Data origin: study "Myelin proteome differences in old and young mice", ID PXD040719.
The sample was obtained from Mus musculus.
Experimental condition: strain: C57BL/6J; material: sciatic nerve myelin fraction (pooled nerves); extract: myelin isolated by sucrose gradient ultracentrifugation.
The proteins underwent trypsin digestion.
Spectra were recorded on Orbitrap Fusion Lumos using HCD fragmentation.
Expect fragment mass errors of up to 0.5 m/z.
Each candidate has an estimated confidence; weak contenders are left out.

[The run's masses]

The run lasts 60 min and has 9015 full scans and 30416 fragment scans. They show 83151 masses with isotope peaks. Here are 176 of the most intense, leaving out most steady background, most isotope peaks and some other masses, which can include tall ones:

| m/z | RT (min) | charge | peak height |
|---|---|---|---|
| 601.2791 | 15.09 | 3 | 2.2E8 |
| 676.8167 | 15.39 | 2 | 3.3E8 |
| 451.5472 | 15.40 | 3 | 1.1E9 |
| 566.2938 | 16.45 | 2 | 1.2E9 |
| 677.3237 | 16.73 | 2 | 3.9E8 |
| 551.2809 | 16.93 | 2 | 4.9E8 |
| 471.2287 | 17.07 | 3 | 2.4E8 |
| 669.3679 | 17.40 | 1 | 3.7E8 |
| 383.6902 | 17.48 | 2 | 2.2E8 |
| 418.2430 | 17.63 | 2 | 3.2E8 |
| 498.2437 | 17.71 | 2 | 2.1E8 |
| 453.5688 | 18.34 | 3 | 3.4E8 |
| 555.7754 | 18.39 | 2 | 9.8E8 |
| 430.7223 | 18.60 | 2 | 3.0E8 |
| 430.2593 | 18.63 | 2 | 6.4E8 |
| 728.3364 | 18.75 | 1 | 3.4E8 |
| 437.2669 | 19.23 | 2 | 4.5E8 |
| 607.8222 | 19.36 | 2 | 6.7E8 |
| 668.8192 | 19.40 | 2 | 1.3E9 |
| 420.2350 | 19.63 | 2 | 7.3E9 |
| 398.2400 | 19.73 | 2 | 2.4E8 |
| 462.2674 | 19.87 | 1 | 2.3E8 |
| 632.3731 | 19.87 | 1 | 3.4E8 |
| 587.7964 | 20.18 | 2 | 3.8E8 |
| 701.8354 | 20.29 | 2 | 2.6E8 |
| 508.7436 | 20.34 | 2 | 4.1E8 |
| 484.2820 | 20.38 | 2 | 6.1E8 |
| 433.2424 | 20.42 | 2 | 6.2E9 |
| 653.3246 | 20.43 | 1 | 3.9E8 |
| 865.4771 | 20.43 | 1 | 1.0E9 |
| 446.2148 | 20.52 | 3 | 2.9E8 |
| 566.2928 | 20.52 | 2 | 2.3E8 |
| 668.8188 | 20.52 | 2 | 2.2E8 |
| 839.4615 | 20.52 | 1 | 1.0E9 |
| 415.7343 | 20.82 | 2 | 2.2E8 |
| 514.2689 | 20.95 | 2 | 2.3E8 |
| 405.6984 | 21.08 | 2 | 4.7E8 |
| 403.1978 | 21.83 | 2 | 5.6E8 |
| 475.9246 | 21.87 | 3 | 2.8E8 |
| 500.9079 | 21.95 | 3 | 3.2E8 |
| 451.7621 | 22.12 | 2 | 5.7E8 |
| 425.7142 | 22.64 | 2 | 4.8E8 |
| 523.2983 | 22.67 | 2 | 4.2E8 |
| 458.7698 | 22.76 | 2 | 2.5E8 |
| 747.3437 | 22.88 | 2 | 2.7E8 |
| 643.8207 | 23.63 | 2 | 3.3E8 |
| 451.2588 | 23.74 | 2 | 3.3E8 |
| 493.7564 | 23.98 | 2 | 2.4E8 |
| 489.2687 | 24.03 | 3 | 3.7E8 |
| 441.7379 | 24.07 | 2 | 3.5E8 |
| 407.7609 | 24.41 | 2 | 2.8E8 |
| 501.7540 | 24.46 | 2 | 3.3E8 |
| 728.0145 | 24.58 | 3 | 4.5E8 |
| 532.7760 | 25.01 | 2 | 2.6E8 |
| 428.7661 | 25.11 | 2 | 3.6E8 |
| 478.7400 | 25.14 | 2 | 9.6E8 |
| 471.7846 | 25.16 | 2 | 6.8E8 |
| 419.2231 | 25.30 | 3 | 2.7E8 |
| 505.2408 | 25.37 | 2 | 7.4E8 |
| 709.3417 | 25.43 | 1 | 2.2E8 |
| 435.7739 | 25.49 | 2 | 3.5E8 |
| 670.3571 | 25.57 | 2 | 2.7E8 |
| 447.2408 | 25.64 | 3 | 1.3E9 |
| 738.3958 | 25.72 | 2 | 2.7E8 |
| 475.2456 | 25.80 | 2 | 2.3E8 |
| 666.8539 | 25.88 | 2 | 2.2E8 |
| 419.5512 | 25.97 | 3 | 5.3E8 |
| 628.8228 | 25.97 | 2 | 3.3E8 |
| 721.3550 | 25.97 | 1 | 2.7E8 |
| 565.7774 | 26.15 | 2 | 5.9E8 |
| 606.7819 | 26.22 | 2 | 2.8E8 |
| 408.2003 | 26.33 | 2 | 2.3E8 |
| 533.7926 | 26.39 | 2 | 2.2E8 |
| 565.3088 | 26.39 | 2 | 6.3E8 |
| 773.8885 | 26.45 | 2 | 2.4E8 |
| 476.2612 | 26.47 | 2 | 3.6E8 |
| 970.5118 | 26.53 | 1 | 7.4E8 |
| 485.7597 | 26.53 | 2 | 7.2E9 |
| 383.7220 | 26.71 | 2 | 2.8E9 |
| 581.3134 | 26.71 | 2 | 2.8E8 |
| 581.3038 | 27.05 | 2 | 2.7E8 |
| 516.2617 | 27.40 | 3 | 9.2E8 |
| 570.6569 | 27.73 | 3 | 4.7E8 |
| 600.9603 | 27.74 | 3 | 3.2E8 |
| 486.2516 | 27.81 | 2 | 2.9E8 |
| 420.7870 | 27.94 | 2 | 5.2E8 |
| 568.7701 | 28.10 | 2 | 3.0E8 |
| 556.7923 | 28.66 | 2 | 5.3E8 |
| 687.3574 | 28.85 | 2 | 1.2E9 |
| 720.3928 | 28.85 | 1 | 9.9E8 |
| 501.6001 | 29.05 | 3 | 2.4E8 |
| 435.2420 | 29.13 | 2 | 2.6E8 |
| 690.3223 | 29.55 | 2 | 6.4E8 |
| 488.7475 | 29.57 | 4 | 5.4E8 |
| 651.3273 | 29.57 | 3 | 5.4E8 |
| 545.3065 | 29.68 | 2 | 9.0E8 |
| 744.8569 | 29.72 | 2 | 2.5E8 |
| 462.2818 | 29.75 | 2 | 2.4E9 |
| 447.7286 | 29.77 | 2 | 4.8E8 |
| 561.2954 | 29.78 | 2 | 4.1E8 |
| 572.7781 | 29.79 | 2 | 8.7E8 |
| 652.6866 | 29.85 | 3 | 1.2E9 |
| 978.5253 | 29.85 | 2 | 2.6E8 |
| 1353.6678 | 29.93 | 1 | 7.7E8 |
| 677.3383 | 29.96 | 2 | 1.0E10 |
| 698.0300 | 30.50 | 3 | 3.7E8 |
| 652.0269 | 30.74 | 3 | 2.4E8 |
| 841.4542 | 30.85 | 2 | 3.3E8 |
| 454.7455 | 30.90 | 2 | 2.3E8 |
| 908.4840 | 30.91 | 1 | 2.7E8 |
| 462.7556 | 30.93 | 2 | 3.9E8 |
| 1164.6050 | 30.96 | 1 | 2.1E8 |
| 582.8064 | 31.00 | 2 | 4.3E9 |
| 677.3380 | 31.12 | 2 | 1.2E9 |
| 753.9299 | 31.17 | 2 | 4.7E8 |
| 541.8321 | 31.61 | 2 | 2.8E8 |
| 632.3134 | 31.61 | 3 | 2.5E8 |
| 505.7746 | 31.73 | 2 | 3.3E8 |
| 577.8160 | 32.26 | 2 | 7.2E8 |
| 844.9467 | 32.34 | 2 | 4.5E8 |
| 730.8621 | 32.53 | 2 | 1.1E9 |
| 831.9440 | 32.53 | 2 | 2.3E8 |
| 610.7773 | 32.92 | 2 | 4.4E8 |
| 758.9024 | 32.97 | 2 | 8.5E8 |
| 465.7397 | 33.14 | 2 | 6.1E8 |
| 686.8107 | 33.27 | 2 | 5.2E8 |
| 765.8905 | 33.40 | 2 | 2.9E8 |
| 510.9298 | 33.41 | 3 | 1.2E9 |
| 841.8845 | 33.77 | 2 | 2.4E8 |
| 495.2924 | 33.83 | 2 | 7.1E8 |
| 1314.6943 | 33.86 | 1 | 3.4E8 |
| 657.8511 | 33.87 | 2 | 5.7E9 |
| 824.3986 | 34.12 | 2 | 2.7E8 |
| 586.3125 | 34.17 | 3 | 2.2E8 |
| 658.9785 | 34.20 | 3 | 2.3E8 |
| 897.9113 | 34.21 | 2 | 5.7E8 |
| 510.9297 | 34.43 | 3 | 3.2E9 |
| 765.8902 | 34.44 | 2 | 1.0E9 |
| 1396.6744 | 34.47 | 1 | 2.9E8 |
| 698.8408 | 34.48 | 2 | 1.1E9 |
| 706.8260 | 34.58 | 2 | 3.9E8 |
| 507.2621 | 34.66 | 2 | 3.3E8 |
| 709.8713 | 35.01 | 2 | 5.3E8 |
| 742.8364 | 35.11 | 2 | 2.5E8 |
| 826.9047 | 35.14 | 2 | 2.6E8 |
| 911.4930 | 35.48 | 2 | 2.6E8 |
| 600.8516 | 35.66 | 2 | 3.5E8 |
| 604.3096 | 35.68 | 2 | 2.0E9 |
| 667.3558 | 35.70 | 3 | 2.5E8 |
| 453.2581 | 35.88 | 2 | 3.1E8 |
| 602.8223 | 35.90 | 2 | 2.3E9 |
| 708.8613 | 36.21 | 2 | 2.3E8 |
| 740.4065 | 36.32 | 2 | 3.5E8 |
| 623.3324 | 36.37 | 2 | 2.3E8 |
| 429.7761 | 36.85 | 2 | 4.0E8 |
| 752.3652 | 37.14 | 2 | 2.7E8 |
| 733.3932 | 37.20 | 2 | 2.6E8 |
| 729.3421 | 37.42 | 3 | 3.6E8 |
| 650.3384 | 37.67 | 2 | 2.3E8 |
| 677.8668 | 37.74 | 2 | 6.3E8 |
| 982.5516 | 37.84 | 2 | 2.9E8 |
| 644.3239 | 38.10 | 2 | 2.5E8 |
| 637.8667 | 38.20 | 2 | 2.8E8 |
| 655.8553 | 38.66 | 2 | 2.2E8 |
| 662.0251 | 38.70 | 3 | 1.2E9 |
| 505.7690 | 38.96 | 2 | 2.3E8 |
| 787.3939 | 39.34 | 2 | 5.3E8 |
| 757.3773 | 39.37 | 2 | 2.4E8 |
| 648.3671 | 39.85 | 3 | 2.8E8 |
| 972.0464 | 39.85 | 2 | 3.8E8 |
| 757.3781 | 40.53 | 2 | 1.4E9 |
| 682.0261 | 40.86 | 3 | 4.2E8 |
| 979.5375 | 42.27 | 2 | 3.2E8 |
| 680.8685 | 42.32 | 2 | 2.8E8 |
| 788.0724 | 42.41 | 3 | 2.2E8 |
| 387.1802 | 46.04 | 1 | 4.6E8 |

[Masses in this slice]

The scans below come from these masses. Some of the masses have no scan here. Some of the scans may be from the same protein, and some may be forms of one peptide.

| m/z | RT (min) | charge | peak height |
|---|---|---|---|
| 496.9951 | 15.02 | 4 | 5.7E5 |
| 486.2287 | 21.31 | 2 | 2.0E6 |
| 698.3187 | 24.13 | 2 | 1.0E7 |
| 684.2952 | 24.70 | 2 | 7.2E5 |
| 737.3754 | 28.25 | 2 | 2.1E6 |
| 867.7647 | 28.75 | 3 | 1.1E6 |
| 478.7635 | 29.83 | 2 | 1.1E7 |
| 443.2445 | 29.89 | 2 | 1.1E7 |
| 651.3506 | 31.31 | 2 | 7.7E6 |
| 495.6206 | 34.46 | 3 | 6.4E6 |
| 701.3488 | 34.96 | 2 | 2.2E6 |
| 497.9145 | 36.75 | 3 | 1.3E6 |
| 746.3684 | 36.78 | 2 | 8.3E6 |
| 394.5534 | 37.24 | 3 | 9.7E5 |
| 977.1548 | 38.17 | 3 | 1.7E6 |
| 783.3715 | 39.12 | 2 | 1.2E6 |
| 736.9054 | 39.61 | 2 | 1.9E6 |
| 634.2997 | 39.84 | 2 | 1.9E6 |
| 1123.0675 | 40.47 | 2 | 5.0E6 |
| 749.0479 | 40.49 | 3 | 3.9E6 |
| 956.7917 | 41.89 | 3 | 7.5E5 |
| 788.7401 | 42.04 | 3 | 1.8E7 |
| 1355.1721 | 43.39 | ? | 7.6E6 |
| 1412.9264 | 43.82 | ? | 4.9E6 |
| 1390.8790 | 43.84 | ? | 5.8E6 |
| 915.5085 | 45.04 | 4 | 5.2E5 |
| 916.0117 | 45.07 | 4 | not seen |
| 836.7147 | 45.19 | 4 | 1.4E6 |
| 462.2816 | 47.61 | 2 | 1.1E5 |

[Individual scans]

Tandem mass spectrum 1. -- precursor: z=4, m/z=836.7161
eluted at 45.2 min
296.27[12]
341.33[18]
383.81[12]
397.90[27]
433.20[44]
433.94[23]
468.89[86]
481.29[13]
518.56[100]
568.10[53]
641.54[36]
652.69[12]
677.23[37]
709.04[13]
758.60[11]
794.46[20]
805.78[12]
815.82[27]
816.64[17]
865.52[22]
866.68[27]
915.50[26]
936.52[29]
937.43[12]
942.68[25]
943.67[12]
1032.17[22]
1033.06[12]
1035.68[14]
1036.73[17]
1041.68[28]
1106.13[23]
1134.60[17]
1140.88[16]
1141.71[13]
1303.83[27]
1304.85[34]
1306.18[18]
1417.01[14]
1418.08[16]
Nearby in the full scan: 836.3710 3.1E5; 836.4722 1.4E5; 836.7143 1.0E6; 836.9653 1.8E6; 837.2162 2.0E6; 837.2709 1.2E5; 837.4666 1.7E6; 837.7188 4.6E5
Assignments:
- y8, 942.68
- y9 +V, 1041.68
- y10 +V, 1140.88
- y11 +Y, 1303.83
- y11(2+), 652.69
- y12 +I, 1417.01
- y12(2+), 709.04
- y16(2+), 915.50
- y18(2+) +AY, 1032.17
- y19(2+) +F, 1106.13
- b5(2+), 341.33
- b6 +I, 794.46
- b6(2+), 397.90
- b7(2+) +A, 433.20
- b8 +A, 936.52
- b8(2+), 468.89
- b9 +V, 1035.68
- b9(2+), 518.56
- b10 +V, 1134.60
- b10(2+), 568.10
- b11(2+) +F, 641.54
- b12(2+) +A, 677.23
- b13(2+) +Y, 758.60
- b23(2+), 1306.18
- b7 or y15(2+), 865.52
- b8 isotope, 937.43
- y8 isotope, 943.67
- y10 isotope, 1141.71
First choice: HYHENIAAVVFAYVVTLIYVVHAVFSLIR
Conf.: 0.99

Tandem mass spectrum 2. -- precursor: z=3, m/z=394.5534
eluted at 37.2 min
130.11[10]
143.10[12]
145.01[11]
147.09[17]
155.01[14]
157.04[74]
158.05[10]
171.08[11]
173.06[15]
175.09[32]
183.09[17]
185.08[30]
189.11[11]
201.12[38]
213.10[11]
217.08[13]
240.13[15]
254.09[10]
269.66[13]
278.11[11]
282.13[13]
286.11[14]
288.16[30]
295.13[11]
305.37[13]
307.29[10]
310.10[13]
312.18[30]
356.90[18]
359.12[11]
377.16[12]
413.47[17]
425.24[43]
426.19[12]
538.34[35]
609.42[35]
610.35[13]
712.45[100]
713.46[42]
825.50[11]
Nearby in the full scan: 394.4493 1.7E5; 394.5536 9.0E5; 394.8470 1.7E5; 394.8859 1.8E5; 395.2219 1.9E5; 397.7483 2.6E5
Assignments:
- y1 +R, 175.09
- y2 +H, 312.18
- y3 +I, 425.24
- y3(2+), 213.10
- y4 +L, 538.34
- y4(2+), 269.66
- y5 +A, 609.42
- y5(2+), 305.37
- y6 +C, 712.45
- y6(2+), 356.90
- y7 +L, 825.50
- y7(2+), 413.47
- b2 +DG, 173.06
- b3 +L, 286.11
- y2-NH3, 295.13
- b2-H2O, 155.01
- b6-H2O(2+), 278.11
- a2, 145.01
- y1-H2O or y2(2+), 157.04
- y3 isotope, 426.19
- y5 isotope, 610.35
- y6 isotope, 713.46
First choice: DGLALCALIHR
Conf.: 0.99

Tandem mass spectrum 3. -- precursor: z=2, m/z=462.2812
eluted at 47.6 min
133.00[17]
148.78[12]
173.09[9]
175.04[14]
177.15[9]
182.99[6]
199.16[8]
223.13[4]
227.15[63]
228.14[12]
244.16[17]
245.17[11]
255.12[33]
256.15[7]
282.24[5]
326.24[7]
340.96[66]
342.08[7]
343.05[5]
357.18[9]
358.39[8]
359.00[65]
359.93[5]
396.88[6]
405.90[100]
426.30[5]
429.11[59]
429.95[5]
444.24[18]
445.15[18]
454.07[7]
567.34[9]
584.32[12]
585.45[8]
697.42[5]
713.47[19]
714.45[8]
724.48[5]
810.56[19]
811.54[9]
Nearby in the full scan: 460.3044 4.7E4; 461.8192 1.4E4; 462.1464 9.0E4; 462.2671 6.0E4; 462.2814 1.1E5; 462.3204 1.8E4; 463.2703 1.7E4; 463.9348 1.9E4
Assignments: -
First choice: unknown

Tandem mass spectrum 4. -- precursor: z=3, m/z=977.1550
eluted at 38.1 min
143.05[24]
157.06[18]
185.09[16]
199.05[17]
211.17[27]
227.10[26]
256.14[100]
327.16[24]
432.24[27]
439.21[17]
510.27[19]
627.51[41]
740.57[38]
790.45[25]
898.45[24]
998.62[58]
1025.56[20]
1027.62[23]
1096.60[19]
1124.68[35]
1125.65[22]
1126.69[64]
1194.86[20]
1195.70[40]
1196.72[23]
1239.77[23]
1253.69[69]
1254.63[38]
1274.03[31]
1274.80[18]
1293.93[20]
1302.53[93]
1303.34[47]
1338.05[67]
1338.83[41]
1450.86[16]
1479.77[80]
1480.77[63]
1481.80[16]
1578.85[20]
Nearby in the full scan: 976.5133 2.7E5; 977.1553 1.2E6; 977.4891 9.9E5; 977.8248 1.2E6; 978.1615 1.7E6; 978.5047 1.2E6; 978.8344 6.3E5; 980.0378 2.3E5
Assignments:
- y3 +YEK, 439.21
- y4 +A, 510.27
- y6 +TE, 740.57
- y9 +SSL, 1027.62
- y11 +PE, 1253.69
- y13 +PE, 1479.77
- y14 +V, 1578.85
- y21(2+), 1194.86
- y23(2+) +GT, 1274.03
- y24(2+) +G, 1302.53
- y25(2+) +A, 1338.05
- b2 +AA, 143.05
- b3 +L, 256.14
- b4 +A, 327.16
- b15, 1450.86
- y11 isotope, 1254.63
- y13 isotope, 1480.77
First choice: AALAGGTTMIIDHVVPEPESSLTEAYEK
Conf.: 0.90

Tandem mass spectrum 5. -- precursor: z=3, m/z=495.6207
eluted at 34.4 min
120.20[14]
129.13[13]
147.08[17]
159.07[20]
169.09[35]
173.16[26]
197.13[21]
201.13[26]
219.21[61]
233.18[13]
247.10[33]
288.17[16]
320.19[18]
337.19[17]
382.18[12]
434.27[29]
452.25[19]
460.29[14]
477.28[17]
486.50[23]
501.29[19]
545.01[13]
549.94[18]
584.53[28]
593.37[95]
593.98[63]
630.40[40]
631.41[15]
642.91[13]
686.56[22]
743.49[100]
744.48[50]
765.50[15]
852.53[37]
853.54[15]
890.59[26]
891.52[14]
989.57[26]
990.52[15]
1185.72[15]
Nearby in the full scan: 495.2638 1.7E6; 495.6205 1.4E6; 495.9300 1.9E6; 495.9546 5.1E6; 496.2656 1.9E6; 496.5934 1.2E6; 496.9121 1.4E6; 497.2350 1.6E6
Assignments:
- y1 +K, 147.08
- y4 +LSL, 460.29
- y7 +FAS, 765.50
- y8 +S, 852.53
- y9 +H, 989.57
- y10(2+) +V, 545.01
- y11 +P, 1185.72
- y11(2+), 593.37
- y12(2+) +V, 642.91
- y13(2+) +S, 686.56
- b2 +IS, 201.13
- b8(2+), 434.27
- y1-H2O, 129.13
- y9-H2O(2+), 486.50
- y11-H2O(2+), 584.53
- a2, 173.16
- Imm-F, 120.20
- y8 isotope, 853.54
- y9 isotope, 990.52
First choice: ISVPVHSFASLSLK
Conf.: 0.99

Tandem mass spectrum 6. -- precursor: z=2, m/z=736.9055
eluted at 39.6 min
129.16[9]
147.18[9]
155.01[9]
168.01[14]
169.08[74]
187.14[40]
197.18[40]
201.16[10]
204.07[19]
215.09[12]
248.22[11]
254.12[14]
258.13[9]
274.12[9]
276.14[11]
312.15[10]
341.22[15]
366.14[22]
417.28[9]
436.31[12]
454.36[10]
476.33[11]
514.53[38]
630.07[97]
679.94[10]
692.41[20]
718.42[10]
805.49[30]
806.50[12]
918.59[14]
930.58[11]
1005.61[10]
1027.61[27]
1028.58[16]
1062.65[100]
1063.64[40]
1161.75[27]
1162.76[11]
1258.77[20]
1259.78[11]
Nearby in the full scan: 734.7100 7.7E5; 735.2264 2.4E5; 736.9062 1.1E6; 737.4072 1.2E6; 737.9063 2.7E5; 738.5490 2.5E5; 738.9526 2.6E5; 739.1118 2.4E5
Assignments:
- y1 +K, 147.18
- y2 +E, 276.14
- y4 +TV, 476.33
- y6 +CI, 692.41
- y7 +I, 805.49
- y8 +I, 918.59
- y9 +S, 1005.61
- y10 +G, 1062.65
- y11 +V, 1161.75
- y12 +P, 1258.77
- y12(2+), 630.07
- b2 +DV, 215.09
- b3 +P, 312.15
- y1-H2O, 129.16
- y2-H2O, 258.13
- b2-H2O, 197.18
- a2, 187.14
- y7 isotope, 806.50
- y10 isotope, 1063.64
- y11 isotope, 1162.76
- y12 isotope, 1259.78
First choice: DVPVGSIICITVEK
Conf.: 0.99

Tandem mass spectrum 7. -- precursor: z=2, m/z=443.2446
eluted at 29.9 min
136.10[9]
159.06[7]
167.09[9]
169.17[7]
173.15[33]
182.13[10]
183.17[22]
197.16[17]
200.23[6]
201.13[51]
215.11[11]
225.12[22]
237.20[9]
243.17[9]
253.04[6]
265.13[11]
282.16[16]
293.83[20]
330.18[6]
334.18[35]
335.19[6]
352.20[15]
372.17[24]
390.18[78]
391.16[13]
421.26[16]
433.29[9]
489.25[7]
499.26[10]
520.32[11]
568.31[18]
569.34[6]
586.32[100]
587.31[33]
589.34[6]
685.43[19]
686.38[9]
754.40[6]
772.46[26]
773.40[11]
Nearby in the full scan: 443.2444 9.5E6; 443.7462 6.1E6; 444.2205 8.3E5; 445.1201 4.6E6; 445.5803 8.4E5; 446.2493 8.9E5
Against scan 5, the neutral mass is about 599.37 Da lighter. Recurring here: scan 5's b2. Shifted by that mass, divided by the ion's charge: that scan's y8 to 253.04 (y2 here), y9 to 390.18 (y3 here), y11 to 586.32 (y5 here), y11(2+) to 293.83 (y5(2+) here).
Assignments:
- y2 +SF, 253.04
- y3 +H, 390.18
- y4 +V, 489.25
- y5 +P, 586.32
- y5(2+), 293.83
- y6 +V, 685.43
- y7 +S, 772.46
- b2 +IS, 201.13
- y3-H2O, 372.17
- y5-H2O, 568.31
- y6-H2O(2+), 334.18
- y7-H2O, 754.40
- b2-H2O, 183.17
- b3-H2O, 282.16
- a2, 173.15
- y3 isotope, 391.16
- y5-H2O isotope, 569.34
- y5 isotope, 587.31
- y6 isotope, 686.38
- y7 isotope, 773.40
First choice: ISVPVHSF
Conf.: 0.99

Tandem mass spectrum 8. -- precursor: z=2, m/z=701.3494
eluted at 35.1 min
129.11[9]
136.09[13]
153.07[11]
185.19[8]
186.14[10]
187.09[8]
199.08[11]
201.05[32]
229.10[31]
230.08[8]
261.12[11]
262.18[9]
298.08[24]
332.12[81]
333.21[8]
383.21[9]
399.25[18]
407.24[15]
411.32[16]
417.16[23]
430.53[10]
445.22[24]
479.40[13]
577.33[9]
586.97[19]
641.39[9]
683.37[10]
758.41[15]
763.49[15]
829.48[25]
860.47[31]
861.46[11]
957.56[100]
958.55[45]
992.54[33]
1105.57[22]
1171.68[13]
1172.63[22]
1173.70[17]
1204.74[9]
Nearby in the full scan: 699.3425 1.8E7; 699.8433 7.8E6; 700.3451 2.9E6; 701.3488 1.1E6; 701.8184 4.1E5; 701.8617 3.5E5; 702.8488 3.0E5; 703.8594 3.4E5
Assignments:
- y7, 763.49
- y8 +P, 860.47
- y9 +P, 957.56
- y9(2+), 479.40
- b2 +PM, 229.10
- b3 +C, 332.12
- b4 +I, 445.22
- y1-H2O, 129.11
- y2-H2O, 186.14
- a2, 201.05
- a4, 417.16
- Imm-Y, 136.09
- y8 isotope, 861.46
- y9 isotope, 958.55
First choice: PMCIPPPYADLGK
Conf.: 0.99

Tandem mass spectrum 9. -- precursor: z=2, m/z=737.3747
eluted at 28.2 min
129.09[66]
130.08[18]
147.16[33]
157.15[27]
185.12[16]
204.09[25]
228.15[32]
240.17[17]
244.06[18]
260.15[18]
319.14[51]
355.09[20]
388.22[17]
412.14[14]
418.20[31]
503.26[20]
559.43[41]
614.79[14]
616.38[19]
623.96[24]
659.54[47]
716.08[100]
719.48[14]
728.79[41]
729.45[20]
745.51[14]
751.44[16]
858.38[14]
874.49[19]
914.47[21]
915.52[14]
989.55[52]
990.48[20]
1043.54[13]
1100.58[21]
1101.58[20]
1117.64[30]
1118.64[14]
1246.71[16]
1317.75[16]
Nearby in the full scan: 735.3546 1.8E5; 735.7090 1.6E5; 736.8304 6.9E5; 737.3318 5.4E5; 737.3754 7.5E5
Assignments:
- y1 +K, 147.16
- y6, 659.54
- b2 +KD, 244.06
- b8, 914.47
- b9 +E, 1043.54
- b10 +G, 1100.58
- y1-H2O, 129.09
- y2-H2O, 228.15
- b3-H2O, 355.09
- precursor-H2O(2+), 728.79
- b8 isotope, 915.52
First choice: KDEEPESVEGKVK
Conf.: 0.99

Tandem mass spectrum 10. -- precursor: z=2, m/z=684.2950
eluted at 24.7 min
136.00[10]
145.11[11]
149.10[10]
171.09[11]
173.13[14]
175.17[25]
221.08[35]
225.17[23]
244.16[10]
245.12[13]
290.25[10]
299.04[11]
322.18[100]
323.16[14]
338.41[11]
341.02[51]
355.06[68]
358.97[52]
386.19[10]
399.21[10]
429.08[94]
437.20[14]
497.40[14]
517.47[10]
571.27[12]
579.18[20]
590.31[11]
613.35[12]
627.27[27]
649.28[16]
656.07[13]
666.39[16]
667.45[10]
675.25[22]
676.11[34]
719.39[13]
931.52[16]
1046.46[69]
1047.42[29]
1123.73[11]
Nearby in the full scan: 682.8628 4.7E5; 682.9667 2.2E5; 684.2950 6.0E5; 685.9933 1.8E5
Assignments:
- y1 +R, 175.17
- y2 +F, 322.18
- y3 +D, 437.20
- y5 +PD, 649.28
- b5, 590.31
- b6 +E, 719.39
- b8 +PD, 931.52
- b9 +D, 1046.46
- precursor-H2O(2+), 675.25
- b9 isotope, 1047.42
First choice: RNGMMEPDDFR
Conf.: 0.99

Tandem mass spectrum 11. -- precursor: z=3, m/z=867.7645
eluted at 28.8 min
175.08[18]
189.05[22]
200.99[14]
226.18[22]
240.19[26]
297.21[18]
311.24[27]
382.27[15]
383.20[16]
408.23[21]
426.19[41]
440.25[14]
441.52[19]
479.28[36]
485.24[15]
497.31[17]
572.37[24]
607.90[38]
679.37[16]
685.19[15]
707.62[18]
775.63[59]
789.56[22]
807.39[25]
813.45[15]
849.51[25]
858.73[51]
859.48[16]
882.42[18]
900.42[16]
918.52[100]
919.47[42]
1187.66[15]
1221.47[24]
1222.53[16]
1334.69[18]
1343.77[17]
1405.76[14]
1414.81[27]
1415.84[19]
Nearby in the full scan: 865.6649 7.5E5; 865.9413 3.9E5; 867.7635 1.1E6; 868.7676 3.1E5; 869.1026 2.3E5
Assignments:
- y2 +AV, 189.05
- y13, 1187.66
- b3 +APA, 240.19
- b5 +PA, 408.23
- b6 +A, 479.28
- b10, 789.56
- b11 +E, 918.52
- b13(2+) +PQ, 572.37
- b14(2+) +A, 607.90
- b15 +E, 1343.77
- b16 +A, 1414.81
- y5-H2O, 485.24
- b11-H2O, 900.42
- b11 isotope, 919.47
- b16 isotope, 1415.84
First choice: APAPAAPAAAEPQAEAPAAAASSEQSVAV
Conf.: 0.90

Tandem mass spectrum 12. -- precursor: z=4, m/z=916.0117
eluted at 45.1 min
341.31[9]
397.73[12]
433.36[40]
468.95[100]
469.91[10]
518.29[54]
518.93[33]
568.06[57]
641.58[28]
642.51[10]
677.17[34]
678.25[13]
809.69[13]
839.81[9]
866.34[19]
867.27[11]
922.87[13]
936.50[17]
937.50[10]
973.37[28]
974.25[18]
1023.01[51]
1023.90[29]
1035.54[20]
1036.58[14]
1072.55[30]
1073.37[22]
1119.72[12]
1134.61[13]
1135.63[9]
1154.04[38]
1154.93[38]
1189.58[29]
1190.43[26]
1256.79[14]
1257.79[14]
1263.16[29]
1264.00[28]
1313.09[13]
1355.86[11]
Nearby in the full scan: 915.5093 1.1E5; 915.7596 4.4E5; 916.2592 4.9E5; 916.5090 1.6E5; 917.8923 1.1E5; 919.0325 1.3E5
Assignments:
- y9, 1119.72
- y10 +H, 1256.79
- y11 +V, 1355.86
- y13(2+) +YV, 809.69
- y14(2+) +I, 866.34
- y15(2+) +L, 922.87
- y16(2+) +T, 973.37
- y17(2+) +V, 1023.01
- y18(2+) +V, 1072.55
- y19(2+) +Y, 1154.04
- y20(2+) +A, 1189.58
- y21(2+) +F, 1263.16
- b5(2+), 341.31
- b6(2+) +I, 397.73
- b7(2+) +A, 433.36
- b8 +A, 936.50
- b8(2+), 468.95
- b9 +V, 1035.54
- b9(2+), 518.29
- b10 +V, 1134.61
- b10(2+), 568.06
- b11(2+) +F, 641.58
- b12(2+) +A, 677.17
- b8 isotope, 937.50
- b9 isotope, 1036.58
- b10 isotope, 1135.63
First choice: HYHENIAAVVFAYVVTLIYVVHAVFSLIRWK via the M+3 peak
Conf.: 0.99

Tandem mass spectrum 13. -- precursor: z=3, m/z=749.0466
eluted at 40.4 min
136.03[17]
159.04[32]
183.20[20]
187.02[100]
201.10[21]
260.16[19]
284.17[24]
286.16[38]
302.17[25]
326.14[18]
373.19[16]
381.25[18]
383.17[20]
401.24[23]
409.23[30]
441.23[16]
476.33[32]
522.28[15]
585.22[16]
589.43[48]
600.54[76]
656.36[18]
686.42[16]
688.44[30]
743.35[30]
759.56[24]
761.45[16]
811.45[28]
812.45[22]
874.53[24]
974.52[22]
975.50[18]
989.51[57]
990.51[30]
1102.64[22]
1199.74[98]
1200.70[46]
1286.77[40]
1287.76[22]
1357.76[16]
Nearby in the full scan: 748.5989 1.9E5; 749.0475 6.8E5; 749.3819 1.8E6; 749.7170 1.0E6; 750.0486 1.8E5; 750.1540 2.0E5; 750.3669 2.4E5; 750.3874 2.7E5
Assignments:
- y2 +LK, 260.16
- y4 +SE, 476.33
- y5 +L, 589.43
- y6 +V, 688.44
- y7 +A, 759.56
- y8 +D, 874.53
- y9 +D, 989.51
- y10 +L, 1102.64
- y11 +P, 1199.74
- y11(2+), 600.54
- y12 +S, 1286.77
- y13 +A, 1357.76
- b2 +GE, 187.02
- b3 +V, 286.16
- b4 +P, 383.17
- a2, 159.04
- b7 or b14(2+), 686.42
- precursor-H2O(3+), 743.35
- y9 isotope, 990.51
- y11 isotope, 1200.70
- y12 isotope, 1287.76
First choice: GEVPCTVTTASPLDDAVLSELK
Conf.: 0.99

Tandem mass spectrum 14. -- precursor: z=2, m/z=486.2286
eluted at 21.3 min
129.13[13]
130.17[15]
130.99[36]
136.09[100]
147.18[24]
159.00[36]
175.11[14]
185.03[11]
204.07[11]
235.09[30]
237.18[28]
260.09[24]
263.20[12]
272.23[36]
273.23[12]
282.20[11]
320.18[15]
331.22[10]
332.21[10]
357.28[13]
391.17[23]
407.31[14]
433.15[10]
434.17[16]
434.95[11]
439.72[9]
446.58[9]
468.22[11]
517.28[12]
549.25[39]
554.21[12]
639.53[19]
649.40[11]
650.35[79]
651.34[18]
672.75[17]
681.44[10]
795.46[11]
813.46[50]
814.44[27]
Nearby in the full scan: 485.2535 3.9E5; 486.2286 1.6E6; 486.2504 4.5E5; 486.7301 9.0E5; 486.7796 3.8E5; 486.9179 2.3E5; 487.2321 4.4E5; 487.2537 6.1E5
Assignments:
- y1 +K, 147.18
- y2 +I, 260.09
- y3 +A, 331.22
- y4 +C, 434.17
- y5 +D, 549.25
- y6 +T, 650.35
- y7 +Y, 813.46
- y7(2+), 407.31
- b2 +GT, 159.00
- y1-H2O, 129.13
- y1-NH3, 130.17
- a2, 130.99
- Imm-Y, 136.09
- y6 isotope, 651.34
- y7 isotope, 814.44
First choice: GTYTDCAIK
Conf.: 0.99

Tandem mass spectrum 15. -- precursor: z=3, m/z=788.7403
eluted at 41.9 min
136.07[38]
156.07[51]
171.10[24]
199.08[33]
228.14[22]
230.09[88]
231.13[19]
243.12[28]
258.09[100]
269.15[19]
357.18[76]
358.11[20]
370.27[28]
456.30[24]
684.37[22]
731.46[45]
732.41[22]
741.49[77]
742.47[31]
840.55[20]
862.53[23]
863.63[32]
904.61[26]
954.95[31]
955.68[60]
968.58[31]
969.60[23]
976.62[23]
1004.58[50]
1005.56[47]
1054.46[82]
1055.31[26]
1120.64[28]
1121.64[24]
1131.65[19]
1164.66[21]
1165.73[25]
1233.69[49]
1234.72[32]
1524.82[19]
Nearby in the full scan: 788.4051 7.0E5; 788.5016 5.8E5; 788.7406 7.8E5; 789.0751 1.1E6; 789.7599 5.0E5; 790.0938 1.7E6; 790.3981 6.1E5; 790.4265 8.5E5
Assignments: -
First choice: unassigned

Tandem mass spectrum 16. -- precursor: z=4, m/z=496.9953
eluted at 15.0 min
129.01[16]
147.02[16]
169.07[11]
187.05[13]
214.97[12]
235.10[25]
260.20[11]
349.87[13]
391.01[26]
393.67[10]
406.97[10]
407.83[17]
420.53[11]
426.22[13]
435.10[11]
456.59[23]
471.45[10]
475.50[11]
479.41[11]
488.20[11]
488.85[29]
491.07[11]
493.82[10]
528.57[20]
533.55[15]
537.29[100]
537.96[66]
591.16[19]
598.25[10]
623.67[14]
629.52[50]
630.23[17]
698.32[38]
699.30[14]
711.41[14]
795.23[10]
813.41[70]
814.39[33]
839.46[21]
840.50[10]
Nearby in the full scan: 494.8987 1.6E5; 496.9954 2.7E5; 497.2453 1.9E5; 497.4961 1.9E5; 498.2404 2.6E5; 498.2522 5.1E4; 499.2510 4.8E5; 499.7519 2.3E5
Assignments:
- y1 +K, 147.02
- y2 +L, 260.20
- y5 +NSH, 598.25
- y6 +L, 711.41
- y7 +Q, 839.46
- y8(2+) +H, 488.85
- y9(2+) +P, 537.29
- y15(3+), 591.16
- y16(3+) +D, 629.52
- b2 +VD, 214.97
- b8(2+), 456.59
- b14(2+), 795.23
- y1-H2O, 129.01
- a2, 187.05
- y7 isotope, 840.50
First choice: VDSSHDRDPHQLNSHLK
Conf.: 0.99

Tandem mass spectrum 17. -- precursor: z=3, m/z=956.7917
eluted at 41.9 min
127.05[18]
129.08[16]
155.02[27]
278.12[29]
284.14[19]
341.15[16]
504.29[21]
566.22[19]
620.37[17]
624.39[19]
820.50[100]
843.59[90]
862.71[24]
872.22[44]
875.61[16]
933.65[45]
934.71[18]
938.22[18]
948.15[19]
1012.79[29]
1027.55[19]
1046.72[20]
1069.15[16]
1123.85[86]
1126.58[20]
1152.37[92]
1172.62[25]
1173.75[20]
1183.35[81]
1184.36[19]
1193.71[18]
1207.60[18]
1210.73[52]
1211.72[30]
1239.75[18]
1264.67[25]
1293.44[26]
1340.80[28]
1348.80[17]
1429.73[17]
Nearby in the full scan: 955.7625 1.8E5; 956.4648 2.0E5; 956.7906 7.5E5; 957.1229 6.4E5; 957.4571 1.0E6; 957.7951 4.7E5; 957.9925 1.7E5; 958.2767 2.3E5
Assignments:
- y2 +MK, 278.12
- y4 +II, 504.29
- y15(2+), 843.59
- y16(2+) +G, 872.22
- y21(2+), 1123.85
- y22(2+) +G, 1152.37
- y24(2+) +PQ, 1264.67
- y25(2+) +G, 1293.44
- b2 +GP, 155.02
- b3 +E, 284.14
- b4 +G, 341.15
- b6 +PQ, 566.22
- b11, 1027.55
- b12 +V, 1126.58
- b20(2+), 948.15
- b21(2+) +E, 1012.79
- b22(2+) +I, 1069.15
- b24(2+) +LD, 1183.35
- b25(2+) +I, 1239.75
- y1-H2O, 129.08
- y26-H2O(2+), 1348.80
- a2, 127.05
First choice: GPEGPQGPP[Oxidation]GHVGPP[Oxidation]GPDECEILDIIMK
Conf.: 0.60

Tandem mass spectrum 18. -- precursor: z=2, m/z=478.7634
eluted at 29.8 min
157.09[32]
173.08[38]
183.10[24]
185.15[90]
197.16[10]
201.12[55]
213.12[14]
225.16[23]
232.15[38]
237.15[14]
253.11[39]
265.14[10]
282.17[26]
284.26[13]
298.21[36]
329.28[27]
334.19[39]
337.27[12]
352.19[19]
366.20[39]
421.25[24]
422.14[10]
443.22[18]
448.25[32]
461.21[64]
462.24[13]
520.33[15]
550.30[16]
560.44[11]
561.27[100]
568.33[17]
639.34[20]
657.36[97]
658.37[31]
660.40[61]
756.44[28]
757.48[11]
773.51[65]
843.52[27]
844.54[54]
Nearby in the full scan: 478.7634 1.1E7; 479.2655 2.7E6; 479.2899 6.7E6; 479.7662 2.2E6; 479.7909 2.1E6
Relative to scan 7, the neutral mass is about 71.04 Da heavier. Recurring here: scan 7's b2. Moved by the same mass, divided by the ion's charge: that scan's y3 to 461.21 (y4 here), y4 to 560.44 (y5 here), y5 to 657.36 (y6 here), y5(2+) to 329.28 (y6(2+) here), y6 to 756.44 (y7 here).
Assignments:
- y2 +FA, 237.15
- y4 +HS, 461.21
- y5 +V, 560.44
- y6 +P, 657.36
- y6(2+), 329.28
- y7 +V, 756.44
- y8 +S, 843.52
- b2 +IS, 201.12
- y4-H2O, 443.22
- y6-H2O, 639.34
- b2-H2O, 183.10
- b3-H2O, 282.17
- a2, 173.08
- y4 isotope, 462.24
- y6 isotope, 658.37
- y7 isotope, 757.48
First choice: ISVPVHSFA
Conf.: 0.99

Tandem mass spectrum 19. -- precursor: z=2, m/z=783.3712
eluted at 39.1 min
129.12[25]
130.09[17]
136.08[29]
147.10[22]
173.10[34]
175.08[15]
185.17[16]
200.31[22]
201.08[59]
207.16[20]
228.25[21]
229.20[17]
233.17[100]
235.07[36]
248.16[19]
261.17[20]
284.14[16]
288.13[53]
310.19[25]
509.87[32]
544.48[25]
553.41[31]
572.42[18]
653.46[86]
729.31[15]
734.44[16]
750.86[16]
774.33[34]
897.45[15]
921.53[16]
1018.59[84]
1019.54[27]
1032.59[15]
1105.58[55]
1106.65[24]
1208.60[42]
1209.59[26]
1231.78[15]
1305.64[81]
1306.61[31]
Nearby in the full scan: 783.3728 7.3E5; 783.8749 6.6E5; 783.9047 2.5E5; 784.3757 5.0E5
Assignments:
- y1 +K, 147.10
- y2 +Y, 310.19
- y4 +YV, 572.42
- y7 +FSD, 921.53
- y8 +P, 1018.59
- y8(2+), 509.87
- y9 +S, 1105.58
- y9(2+), 553.41
- y10 +C, 1208.60
- y11 +P, 1305.64
- y11(2+), 653.46
- b2 +FI, 261.17
- y1-H2O, 129.12
- y9-H2O(2+), 544.48
- a2, 233.17
- Imm-Y, 136.08
- y8 isotope, 1019.54
- y9 isotope, 1106.65
- y10 isotope, 1209.59
- y11 isotope, 1306.61
First choice: FIPCSPFSDYVYK
Conf.: 0.99

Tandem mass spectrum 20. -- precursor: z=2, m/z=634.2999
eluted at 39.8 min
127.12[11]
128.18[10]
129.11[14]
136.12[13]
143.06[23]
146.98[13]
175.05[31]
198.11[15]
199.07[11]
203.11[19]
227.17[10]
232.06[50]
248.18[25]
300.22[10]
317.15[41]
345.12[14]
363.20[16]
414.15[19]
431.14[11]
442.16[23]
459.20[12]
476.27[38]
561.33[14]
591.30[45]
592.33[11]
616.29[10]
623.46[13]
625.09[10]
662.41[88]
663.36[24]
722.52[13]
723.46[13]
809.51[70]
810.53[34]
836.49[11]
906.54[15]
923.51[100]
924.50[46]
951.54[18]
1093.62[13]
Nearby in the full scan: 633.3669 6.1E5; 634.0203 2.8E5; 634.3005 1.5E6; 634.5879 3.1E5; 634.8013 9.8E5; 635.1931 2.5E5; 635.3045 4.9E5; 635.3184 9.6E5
Assignments:
- y3 +MGR, 363.20
- y4 +L, 476.27
- y5 +D, 591.30
- y6 +A, 662.41
- y7 +F, 809.51
- y8 +N, 923.51
- y10 +GL, 1093.62
- b4, 345.12
- b5 +N, 459.20
- b5-NH3, 442.16
- a2, 146.98
- a4, 317.15
- a5, 431.14
- b2 or y1, 175.05
- b3 or y2, 232.06
- y5 isotope, 592.33
- y6 isotope, 663.36
- y7 isotope, 810.53
- y8 isotope, 924.50
First choice: ACGLNFADLMGR
Conf.: 0.99

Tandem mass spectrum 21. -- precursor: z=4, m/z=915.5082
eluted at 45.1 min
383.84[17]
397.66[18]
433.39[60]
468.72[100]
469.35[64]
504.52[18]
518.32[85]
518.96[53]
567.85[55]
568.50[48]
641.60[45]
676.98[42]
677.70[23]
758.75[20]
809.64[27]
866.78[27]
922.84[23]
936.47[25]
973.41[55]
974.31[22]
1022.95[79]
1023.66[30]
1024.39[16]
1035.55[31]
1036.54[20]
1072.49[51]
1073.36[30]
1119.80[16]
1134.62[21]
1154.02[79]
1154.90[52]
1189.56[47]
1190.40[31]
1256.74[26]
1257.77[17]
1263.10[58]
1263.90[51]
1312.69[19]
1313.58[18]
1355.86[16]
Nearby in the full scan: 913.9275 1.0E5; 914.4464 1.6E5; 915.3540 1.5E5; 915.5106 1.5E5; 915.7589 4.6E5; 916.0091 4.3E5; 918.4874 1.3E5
Assignments:
- y9, 1119.80
- y10 +H, 1256.74
- y11 +V, 1355.86
- y13(2+) +YV, 809.64
- y15(2+) +LI, 922.84
- y16(2+) +T, 973.41
- y17(2+) +V, 1022.95
- y18(2+) +V, 1072.49
- y19(2+) +Y, 1154.02
- y20(2+) +A, 1189.56
- y21(2+) +F, 1263.10
- y22(2+) +V, 1312.69
- b6(2+), 397.66
- b7(2+) +A, 433.39
- b8 +A, 936.47
- b8(2+), 468.72
- b9 +V, 1035.55
- b9(2+), 518.32
- b10 +V, 1134.62
- b10(2+), 567.85
- b11(2+) +F, 641.60
- b12(2+) +A, 676.98
- b13(2+) +Y, 758.75
- b9 isotope, 1036.54
- y10 isotope, 1257.77
First choice: HYHENIAAVVFAYVVTLIYVVHAVFSLIRWK via the M+1 peak
Conf.: 0.99

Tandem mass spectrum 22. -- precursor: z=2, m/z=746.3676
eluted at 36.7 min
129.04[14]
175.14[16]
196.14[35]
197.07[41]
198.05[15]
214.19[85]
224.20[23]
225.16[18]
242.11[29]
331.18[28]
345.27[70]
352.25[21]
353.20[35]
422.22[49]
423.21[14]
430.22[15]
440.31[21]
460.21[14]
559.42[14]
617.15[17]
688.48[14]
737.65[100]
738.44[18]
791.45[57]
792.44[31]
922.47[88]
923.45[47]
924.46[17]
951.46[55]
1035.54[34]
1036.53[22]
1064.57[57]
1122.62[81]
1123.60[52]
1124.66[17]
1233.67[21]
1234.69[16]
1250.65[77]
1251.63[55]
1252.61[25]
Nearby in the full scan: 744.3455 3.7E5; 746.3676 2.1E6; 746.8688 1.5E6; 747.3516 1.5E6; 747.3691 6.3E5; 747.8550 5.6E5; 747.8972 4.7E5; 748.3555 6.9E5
Assignments:
- y1 +R, 175.14
- y3 +GL, 345.27
- y4 +D, 460.21
- y5 +V, 559.42
- y6 +E, 688.48
- y7 +C, 791.45
- y8 +M, 922.47
- y9 +L, 1035.54
- y10 +S, 1122.62
- y11 +Q, 1250.65
- b2 +QI, 242.11
- y11-NH3, 1233.67
- b2-H2O, 224.20
- b3-H2O, 352.25
- b3-NH3, 353.20
- b4-NH3, 440.31
- a2, 214.19
- precursor-H2O(2+), 737.65
- y7 isotope, 792.44
- y8 isotope, 923.45
- y9 isotope, 1036.53
- y10 isotope, 1123.60
- y11-NH3 isotope, 1234.69
- y11 isotope, 1251.63
First choice: QIQSLMCEVDGLR
Conf.: 0.99

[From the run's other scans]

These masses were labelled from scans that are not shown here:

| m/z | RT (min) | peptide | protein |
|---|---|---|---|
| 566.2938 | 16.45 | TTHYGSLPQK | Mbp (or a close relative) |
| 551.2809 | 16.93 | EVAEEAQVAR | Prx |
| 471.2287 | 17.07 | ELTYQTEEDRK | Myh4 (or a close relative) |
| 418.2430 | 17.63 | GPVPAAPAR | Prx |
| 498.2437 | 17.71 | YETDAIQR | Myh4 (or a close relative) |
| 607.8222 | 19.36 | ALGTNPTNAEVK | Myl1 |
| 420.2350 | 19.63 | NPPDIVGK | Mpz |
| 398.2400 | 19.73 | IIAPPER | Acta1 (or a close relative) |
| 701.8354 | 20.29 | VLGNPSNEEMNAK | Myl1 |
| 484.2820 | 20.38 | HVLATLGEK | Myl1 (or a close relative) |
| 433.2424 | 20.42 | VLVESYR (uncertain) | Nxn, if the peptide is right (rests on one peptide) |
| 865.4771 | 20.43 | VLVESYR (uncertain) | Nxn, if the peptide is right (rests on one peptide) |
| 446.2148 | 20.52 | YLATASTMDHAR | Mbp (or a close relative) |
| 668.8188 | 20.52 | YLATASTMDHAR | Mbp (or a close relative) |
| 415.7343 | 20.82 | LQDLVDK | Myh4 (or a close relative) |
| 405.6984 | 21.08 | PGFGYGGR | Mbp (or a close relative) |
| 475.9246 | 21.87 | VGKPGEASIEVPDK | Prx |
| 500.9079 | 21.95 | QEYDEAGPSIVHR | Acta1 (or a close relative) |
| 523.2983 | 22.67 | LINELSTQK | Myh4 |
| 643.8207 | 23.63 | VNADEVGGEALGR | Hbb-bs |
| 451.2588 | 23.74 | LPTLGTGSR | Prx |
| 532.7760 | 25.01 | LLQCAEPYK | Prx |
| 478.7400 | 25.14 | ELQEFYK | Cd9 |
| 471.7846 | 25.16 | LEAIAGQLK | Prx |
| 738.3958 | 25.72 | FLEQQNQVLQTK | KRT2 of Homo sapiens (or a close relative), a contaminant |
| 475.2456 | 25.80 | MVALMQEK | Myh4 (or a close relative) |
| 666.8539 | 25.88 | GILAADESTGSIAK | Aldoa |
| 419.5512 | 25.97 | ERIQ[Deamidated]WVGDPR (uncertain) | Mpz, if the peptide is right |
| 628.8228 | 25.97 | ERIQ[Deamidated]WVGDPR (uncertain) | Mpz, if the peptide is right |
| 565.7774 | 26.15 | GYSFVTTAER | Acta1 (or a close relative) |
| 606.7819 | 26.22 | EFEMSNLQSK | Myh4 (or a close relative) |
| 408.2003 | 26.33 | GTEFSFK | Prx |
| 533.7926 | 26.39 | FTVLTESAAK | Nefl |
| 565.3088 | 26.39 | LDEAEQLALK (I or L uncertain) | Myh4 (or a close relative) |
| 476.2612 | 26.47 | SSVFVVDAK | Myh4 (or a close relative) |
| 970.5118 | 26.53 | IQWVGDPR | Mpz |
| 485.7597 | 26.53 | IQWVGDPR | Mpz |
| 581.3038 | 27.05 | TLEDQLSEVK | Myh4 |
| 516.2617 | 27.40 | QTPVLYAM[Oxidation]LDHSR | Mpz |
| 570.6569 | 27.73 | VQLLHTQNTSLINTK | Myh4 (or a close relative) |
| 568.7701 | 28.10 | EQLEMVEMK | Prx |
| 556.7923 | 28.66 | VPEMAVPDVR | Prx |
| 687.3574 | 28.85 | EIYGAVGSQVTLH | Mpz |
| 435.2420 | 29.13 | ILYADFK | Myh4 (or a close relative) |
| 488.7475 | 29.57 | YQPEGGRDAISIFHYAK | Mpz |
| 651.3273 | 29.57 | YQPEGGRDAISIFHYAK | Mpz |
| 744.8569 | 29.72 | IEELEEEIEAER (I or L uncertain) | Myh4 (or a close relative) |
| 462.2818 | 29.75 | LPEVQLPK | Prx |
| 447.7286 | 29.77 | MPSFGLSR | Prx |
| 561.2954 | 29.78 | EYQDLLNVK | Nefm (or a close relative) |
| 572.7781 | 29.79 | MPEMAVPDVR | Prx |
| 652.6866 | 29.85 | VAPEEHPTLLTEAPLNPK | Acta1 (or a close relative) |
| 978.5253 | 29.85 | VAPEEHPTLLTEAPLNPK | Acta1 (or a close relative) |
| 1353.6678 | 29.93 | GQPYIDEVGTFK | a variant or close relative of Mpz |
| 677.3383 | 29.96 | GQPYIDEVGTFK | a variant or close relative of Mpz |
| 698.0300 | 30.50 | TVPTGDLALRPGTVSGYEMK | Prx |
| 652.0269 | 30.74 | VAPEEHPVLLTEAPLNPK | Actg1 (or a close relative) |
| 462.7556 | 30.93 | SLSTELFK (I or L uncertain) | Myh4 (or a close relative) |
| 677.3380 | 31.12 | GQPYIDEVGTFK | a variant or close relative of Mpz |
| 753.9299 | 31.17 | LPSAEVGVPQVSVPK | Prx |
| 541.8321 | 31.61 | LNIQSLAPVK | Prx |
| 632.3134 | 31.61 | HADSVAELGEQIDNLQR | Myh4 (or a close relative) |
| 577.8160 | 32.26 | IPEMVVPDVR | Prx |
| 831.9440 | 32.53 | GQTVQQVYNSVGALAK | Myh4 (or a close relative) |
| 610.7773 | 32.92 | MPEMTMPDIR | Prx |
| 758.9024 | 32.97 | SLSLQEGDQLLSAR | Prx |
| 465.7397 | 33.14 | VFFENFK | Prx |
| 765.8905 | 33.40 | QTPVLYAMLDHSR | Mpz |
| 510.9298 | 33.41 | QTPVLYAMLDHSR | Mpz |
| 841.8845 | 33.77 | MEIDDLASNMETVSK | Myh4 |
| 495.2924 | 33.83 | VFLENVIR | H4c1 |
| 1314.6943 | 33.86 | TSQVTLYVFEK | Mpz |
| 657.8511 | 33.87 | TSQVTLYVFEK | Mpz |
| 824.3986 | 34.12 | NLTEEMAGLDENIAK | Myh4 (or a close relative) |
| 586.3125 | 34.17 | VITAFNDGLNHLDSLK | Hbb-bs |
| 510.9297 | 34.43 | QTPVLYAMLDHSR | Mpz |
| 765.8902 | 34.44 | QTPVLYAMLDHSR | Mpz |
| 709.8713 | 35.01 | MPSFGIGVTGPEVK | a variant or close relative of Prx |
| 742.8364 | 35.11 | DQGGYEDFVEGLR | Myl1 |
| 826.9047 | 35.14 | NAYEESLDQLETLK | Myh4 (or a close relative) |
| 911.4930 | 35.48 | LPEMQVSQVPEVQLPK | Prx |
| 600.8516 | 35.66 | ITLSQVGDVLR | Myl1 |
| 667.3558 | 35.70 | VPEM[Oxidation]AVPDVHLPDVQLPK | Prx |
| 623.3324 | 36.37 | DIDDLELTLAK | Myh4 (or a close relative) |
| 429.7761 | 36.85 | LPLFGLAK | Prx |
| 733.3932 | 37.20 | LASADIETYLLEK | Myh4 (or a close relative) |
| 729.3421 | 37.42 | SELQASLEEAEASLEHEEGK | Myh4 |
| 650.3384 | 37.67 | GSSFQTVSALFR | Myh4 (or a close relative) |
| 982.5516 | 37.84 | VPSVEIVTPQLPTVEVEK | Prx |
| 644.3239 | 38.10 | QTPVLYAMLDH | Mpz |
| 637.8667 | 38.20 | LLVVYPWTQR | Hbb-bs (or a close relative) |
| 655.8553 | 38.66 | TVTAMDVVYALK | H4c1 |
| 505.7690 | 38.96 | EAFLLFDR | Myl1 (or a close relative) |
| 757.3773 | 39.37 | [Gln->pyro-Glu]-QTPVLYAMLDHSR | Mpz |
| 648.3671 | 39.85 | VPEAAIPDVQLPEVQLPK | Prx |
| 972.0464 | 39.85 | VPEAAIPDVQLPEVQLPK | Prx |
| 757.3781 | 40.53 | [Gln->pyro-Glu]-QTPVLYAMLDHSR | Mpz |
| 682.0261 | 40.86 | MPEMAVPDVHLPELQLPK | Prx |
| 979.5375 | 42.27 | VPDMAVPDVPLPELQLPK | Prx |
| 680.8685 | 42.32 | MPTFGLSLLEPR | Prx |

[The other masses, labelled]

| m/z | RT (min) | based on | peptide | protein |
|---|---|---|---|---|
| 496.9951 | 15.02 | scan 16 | VDSSHDRDPHQLNSHLK | Cav2 |
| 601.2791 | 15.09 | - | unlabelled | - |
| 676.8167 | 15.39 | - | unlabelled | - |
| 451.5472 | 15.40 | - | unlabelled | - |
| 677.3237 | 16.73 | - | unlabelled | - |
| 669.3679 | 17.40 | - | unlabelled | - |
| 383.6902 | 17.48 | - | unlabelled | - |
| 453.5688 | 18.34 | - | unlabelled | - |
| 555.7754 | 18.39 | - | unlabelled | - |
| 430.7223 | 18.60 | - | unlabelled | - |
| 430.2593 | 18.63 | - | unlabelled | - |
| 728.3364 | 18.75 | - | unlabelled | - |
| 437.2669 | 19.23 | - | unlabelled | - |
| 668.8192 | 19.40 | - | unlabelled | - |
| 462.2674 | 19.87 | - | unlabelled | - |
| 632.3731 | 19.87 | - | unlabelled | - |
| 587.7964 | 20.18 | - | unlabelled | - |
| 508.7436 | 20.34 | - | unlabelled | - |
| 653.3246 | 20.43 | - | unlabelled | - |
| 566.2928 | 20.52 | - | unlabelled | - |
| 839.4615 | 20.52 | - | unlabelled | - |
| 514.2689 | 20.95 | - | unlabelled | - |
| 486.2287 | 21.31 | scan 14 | GTYTDCAIK | Col6a1 |
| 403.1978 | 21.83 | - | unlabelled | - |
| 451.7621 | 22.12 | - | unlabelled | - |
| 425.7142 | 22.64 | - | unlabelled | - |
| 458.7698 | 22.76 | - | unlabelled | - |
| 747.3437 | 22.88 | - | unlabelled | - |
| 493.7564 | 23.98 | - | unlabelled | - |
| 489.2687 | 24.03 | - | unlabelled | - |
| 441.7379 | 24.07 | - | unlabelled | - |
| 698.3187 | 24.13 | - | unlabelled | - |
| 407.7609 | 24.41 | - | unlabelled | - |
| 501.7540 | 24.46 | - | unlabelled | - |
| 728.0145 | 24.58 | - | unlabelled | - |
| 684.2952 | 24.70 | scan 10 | RNGMMEPDDFR | Actn3 |
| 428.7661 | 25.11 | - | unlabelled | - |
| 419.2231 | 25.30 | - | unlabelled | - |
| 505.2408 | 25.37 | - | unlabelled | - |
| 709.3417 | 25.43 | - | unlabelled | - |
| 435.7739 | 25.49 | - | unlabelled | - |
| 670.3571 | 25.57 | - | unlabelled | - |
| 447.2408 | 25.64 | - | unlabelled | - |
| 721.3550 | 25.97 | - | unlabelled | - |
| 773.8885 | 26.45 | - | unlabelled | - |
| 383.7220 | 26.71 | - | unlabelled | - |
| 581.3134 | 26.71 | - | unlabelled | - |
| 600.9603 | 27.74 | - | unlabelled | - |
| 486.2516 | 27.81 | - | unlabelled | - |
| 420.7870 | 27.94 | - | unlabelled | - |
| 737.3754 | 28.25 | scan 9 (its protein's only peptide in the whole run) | KDEEPESVEGKVK | Znf609 (rests on one peptide) |
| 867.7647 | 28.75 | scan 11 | APAPAAPAAAEPQAEAPAAAASSEQSVAV | Basp1 |
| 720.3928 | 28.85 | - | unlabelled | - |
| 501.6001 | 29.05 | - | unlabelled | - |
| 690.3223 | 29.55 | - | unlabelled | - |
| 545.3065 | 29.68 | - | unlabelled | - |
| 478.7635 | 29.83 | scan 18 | ISVPVHSFA | Prph |
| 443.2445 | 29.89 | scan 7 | ISVPVHSF | Prph |
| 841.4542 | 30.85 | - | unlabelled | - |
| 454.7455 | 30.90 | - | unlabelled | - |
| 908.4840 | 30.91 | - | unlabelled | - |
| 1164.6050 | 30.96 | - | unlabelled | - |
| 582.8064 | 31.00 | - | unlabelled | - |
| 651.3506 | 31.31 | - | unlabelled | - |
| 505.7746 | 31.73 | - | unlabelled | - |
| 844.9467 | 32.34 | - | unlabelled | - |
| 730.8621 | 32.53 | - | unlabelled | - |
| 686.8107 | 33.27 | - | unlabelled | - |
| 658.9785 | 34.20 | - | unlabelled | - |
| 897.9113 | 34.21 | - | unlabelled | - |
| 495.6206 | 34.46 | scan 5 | ISVPVHSFASLSLK | Prph |
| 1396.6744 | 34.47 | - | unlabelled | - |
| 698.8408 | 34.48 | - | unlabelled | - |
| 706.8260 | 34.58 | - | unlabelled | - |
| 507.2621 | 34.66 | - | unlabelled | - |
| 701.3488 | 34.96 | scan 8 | PMCIPPPYADLGK | Vdac2 |
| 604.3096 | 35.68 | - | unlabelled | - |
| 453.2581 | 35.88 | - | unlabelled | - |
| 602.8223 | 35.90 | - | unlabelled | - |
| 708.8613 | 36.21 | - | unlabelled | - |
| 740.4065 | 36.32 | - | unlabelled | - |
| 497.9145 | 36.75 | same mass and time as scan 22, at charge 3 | QIQSLMCEVDGLR | a variant or close relative of Prph |
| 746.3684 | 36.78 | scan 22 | QIQSLMCEVDGLR | a variant or close relative of Prph |
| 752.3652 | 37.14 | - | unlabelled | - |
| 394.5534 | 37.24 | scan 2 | DGLALCALIHR | Actn3 |
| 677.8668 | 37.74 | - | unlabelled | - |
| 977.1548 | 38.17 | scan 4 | AALAGGTTMIIDHVVPEPESSLTEAYEK | Dpysl3 |
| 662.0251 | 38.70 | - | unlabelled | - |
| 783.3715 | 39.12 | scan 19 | FIPCSPFSDYVYK | Dpysl3 |
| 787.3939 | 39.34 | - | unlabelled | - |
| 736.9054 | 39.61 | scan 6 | DVPVGSIICITVEK | Dlat |
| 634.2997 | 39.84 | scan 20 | ACGLNFADLMGR | Vat1 |
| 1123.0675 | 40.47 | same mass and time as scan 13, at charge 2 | GEVPCTVTTASPLDDAVLSELK | Atp5po |
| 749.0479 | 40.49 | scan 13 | GEVPCTVTTASPLDDAVLSELK | Atp5po |
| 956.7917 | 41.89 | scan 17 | GPEGPQGPP[Oxidation]GHVGPP[Oxidation]GPDECEILDIIMK (uncertain) | Col6a1, if the peptide is right |
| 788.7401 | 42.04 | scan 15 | unlabelled | - |
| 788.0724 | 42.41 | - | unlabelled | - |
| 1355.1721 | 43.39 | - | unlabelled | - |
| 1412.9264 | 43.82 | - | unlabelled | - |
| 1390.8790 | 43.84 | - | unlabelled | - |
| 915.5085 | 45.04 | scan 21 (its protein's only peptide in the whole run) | HYHENIAAVVFAYVVTLIYVVHAVFSLIRWK via the M+1 peak | Mal (rests on one peptide) |
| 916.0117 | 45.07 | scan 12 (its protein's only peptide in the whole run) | HYHENIAAVVFAYVVTLIYVVHAVFSLIRWK via the M+3 peak | Mal (rests on one peptide) |
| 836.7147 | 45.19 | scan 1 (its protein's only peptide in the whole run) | HYHENIAAVVFAYVVTLIYVVHAVFSLIR | Mal (rests on one peptide) |
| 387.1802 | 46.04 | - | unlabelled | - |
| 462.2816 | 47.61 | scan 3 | unlabelled | - |

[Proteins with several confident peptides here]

- Scans 1, 12 and 21: 2 peptides of Myelin and lymphocyte protein (Mal, O09198). These scans cover residues 121-151 of its 153 residues.
- Scans 2 and 10: 2 peptides of Alpha-actinin-3 (Actn3, O88990). These scans cover residues 188-198 and 775-785 of its 900 residues.
- Scans 4 and 19: 2 peptides of Dihydropyrimidinase-related protein 3 (Dpysl3, Q62188). These scans cover residues 95-122 and 468-480 of its 570 residues.
- Scans 5, 7, 18 and 22: 4 peptides of Peripherin (Prph, P15331) or of its close relatives.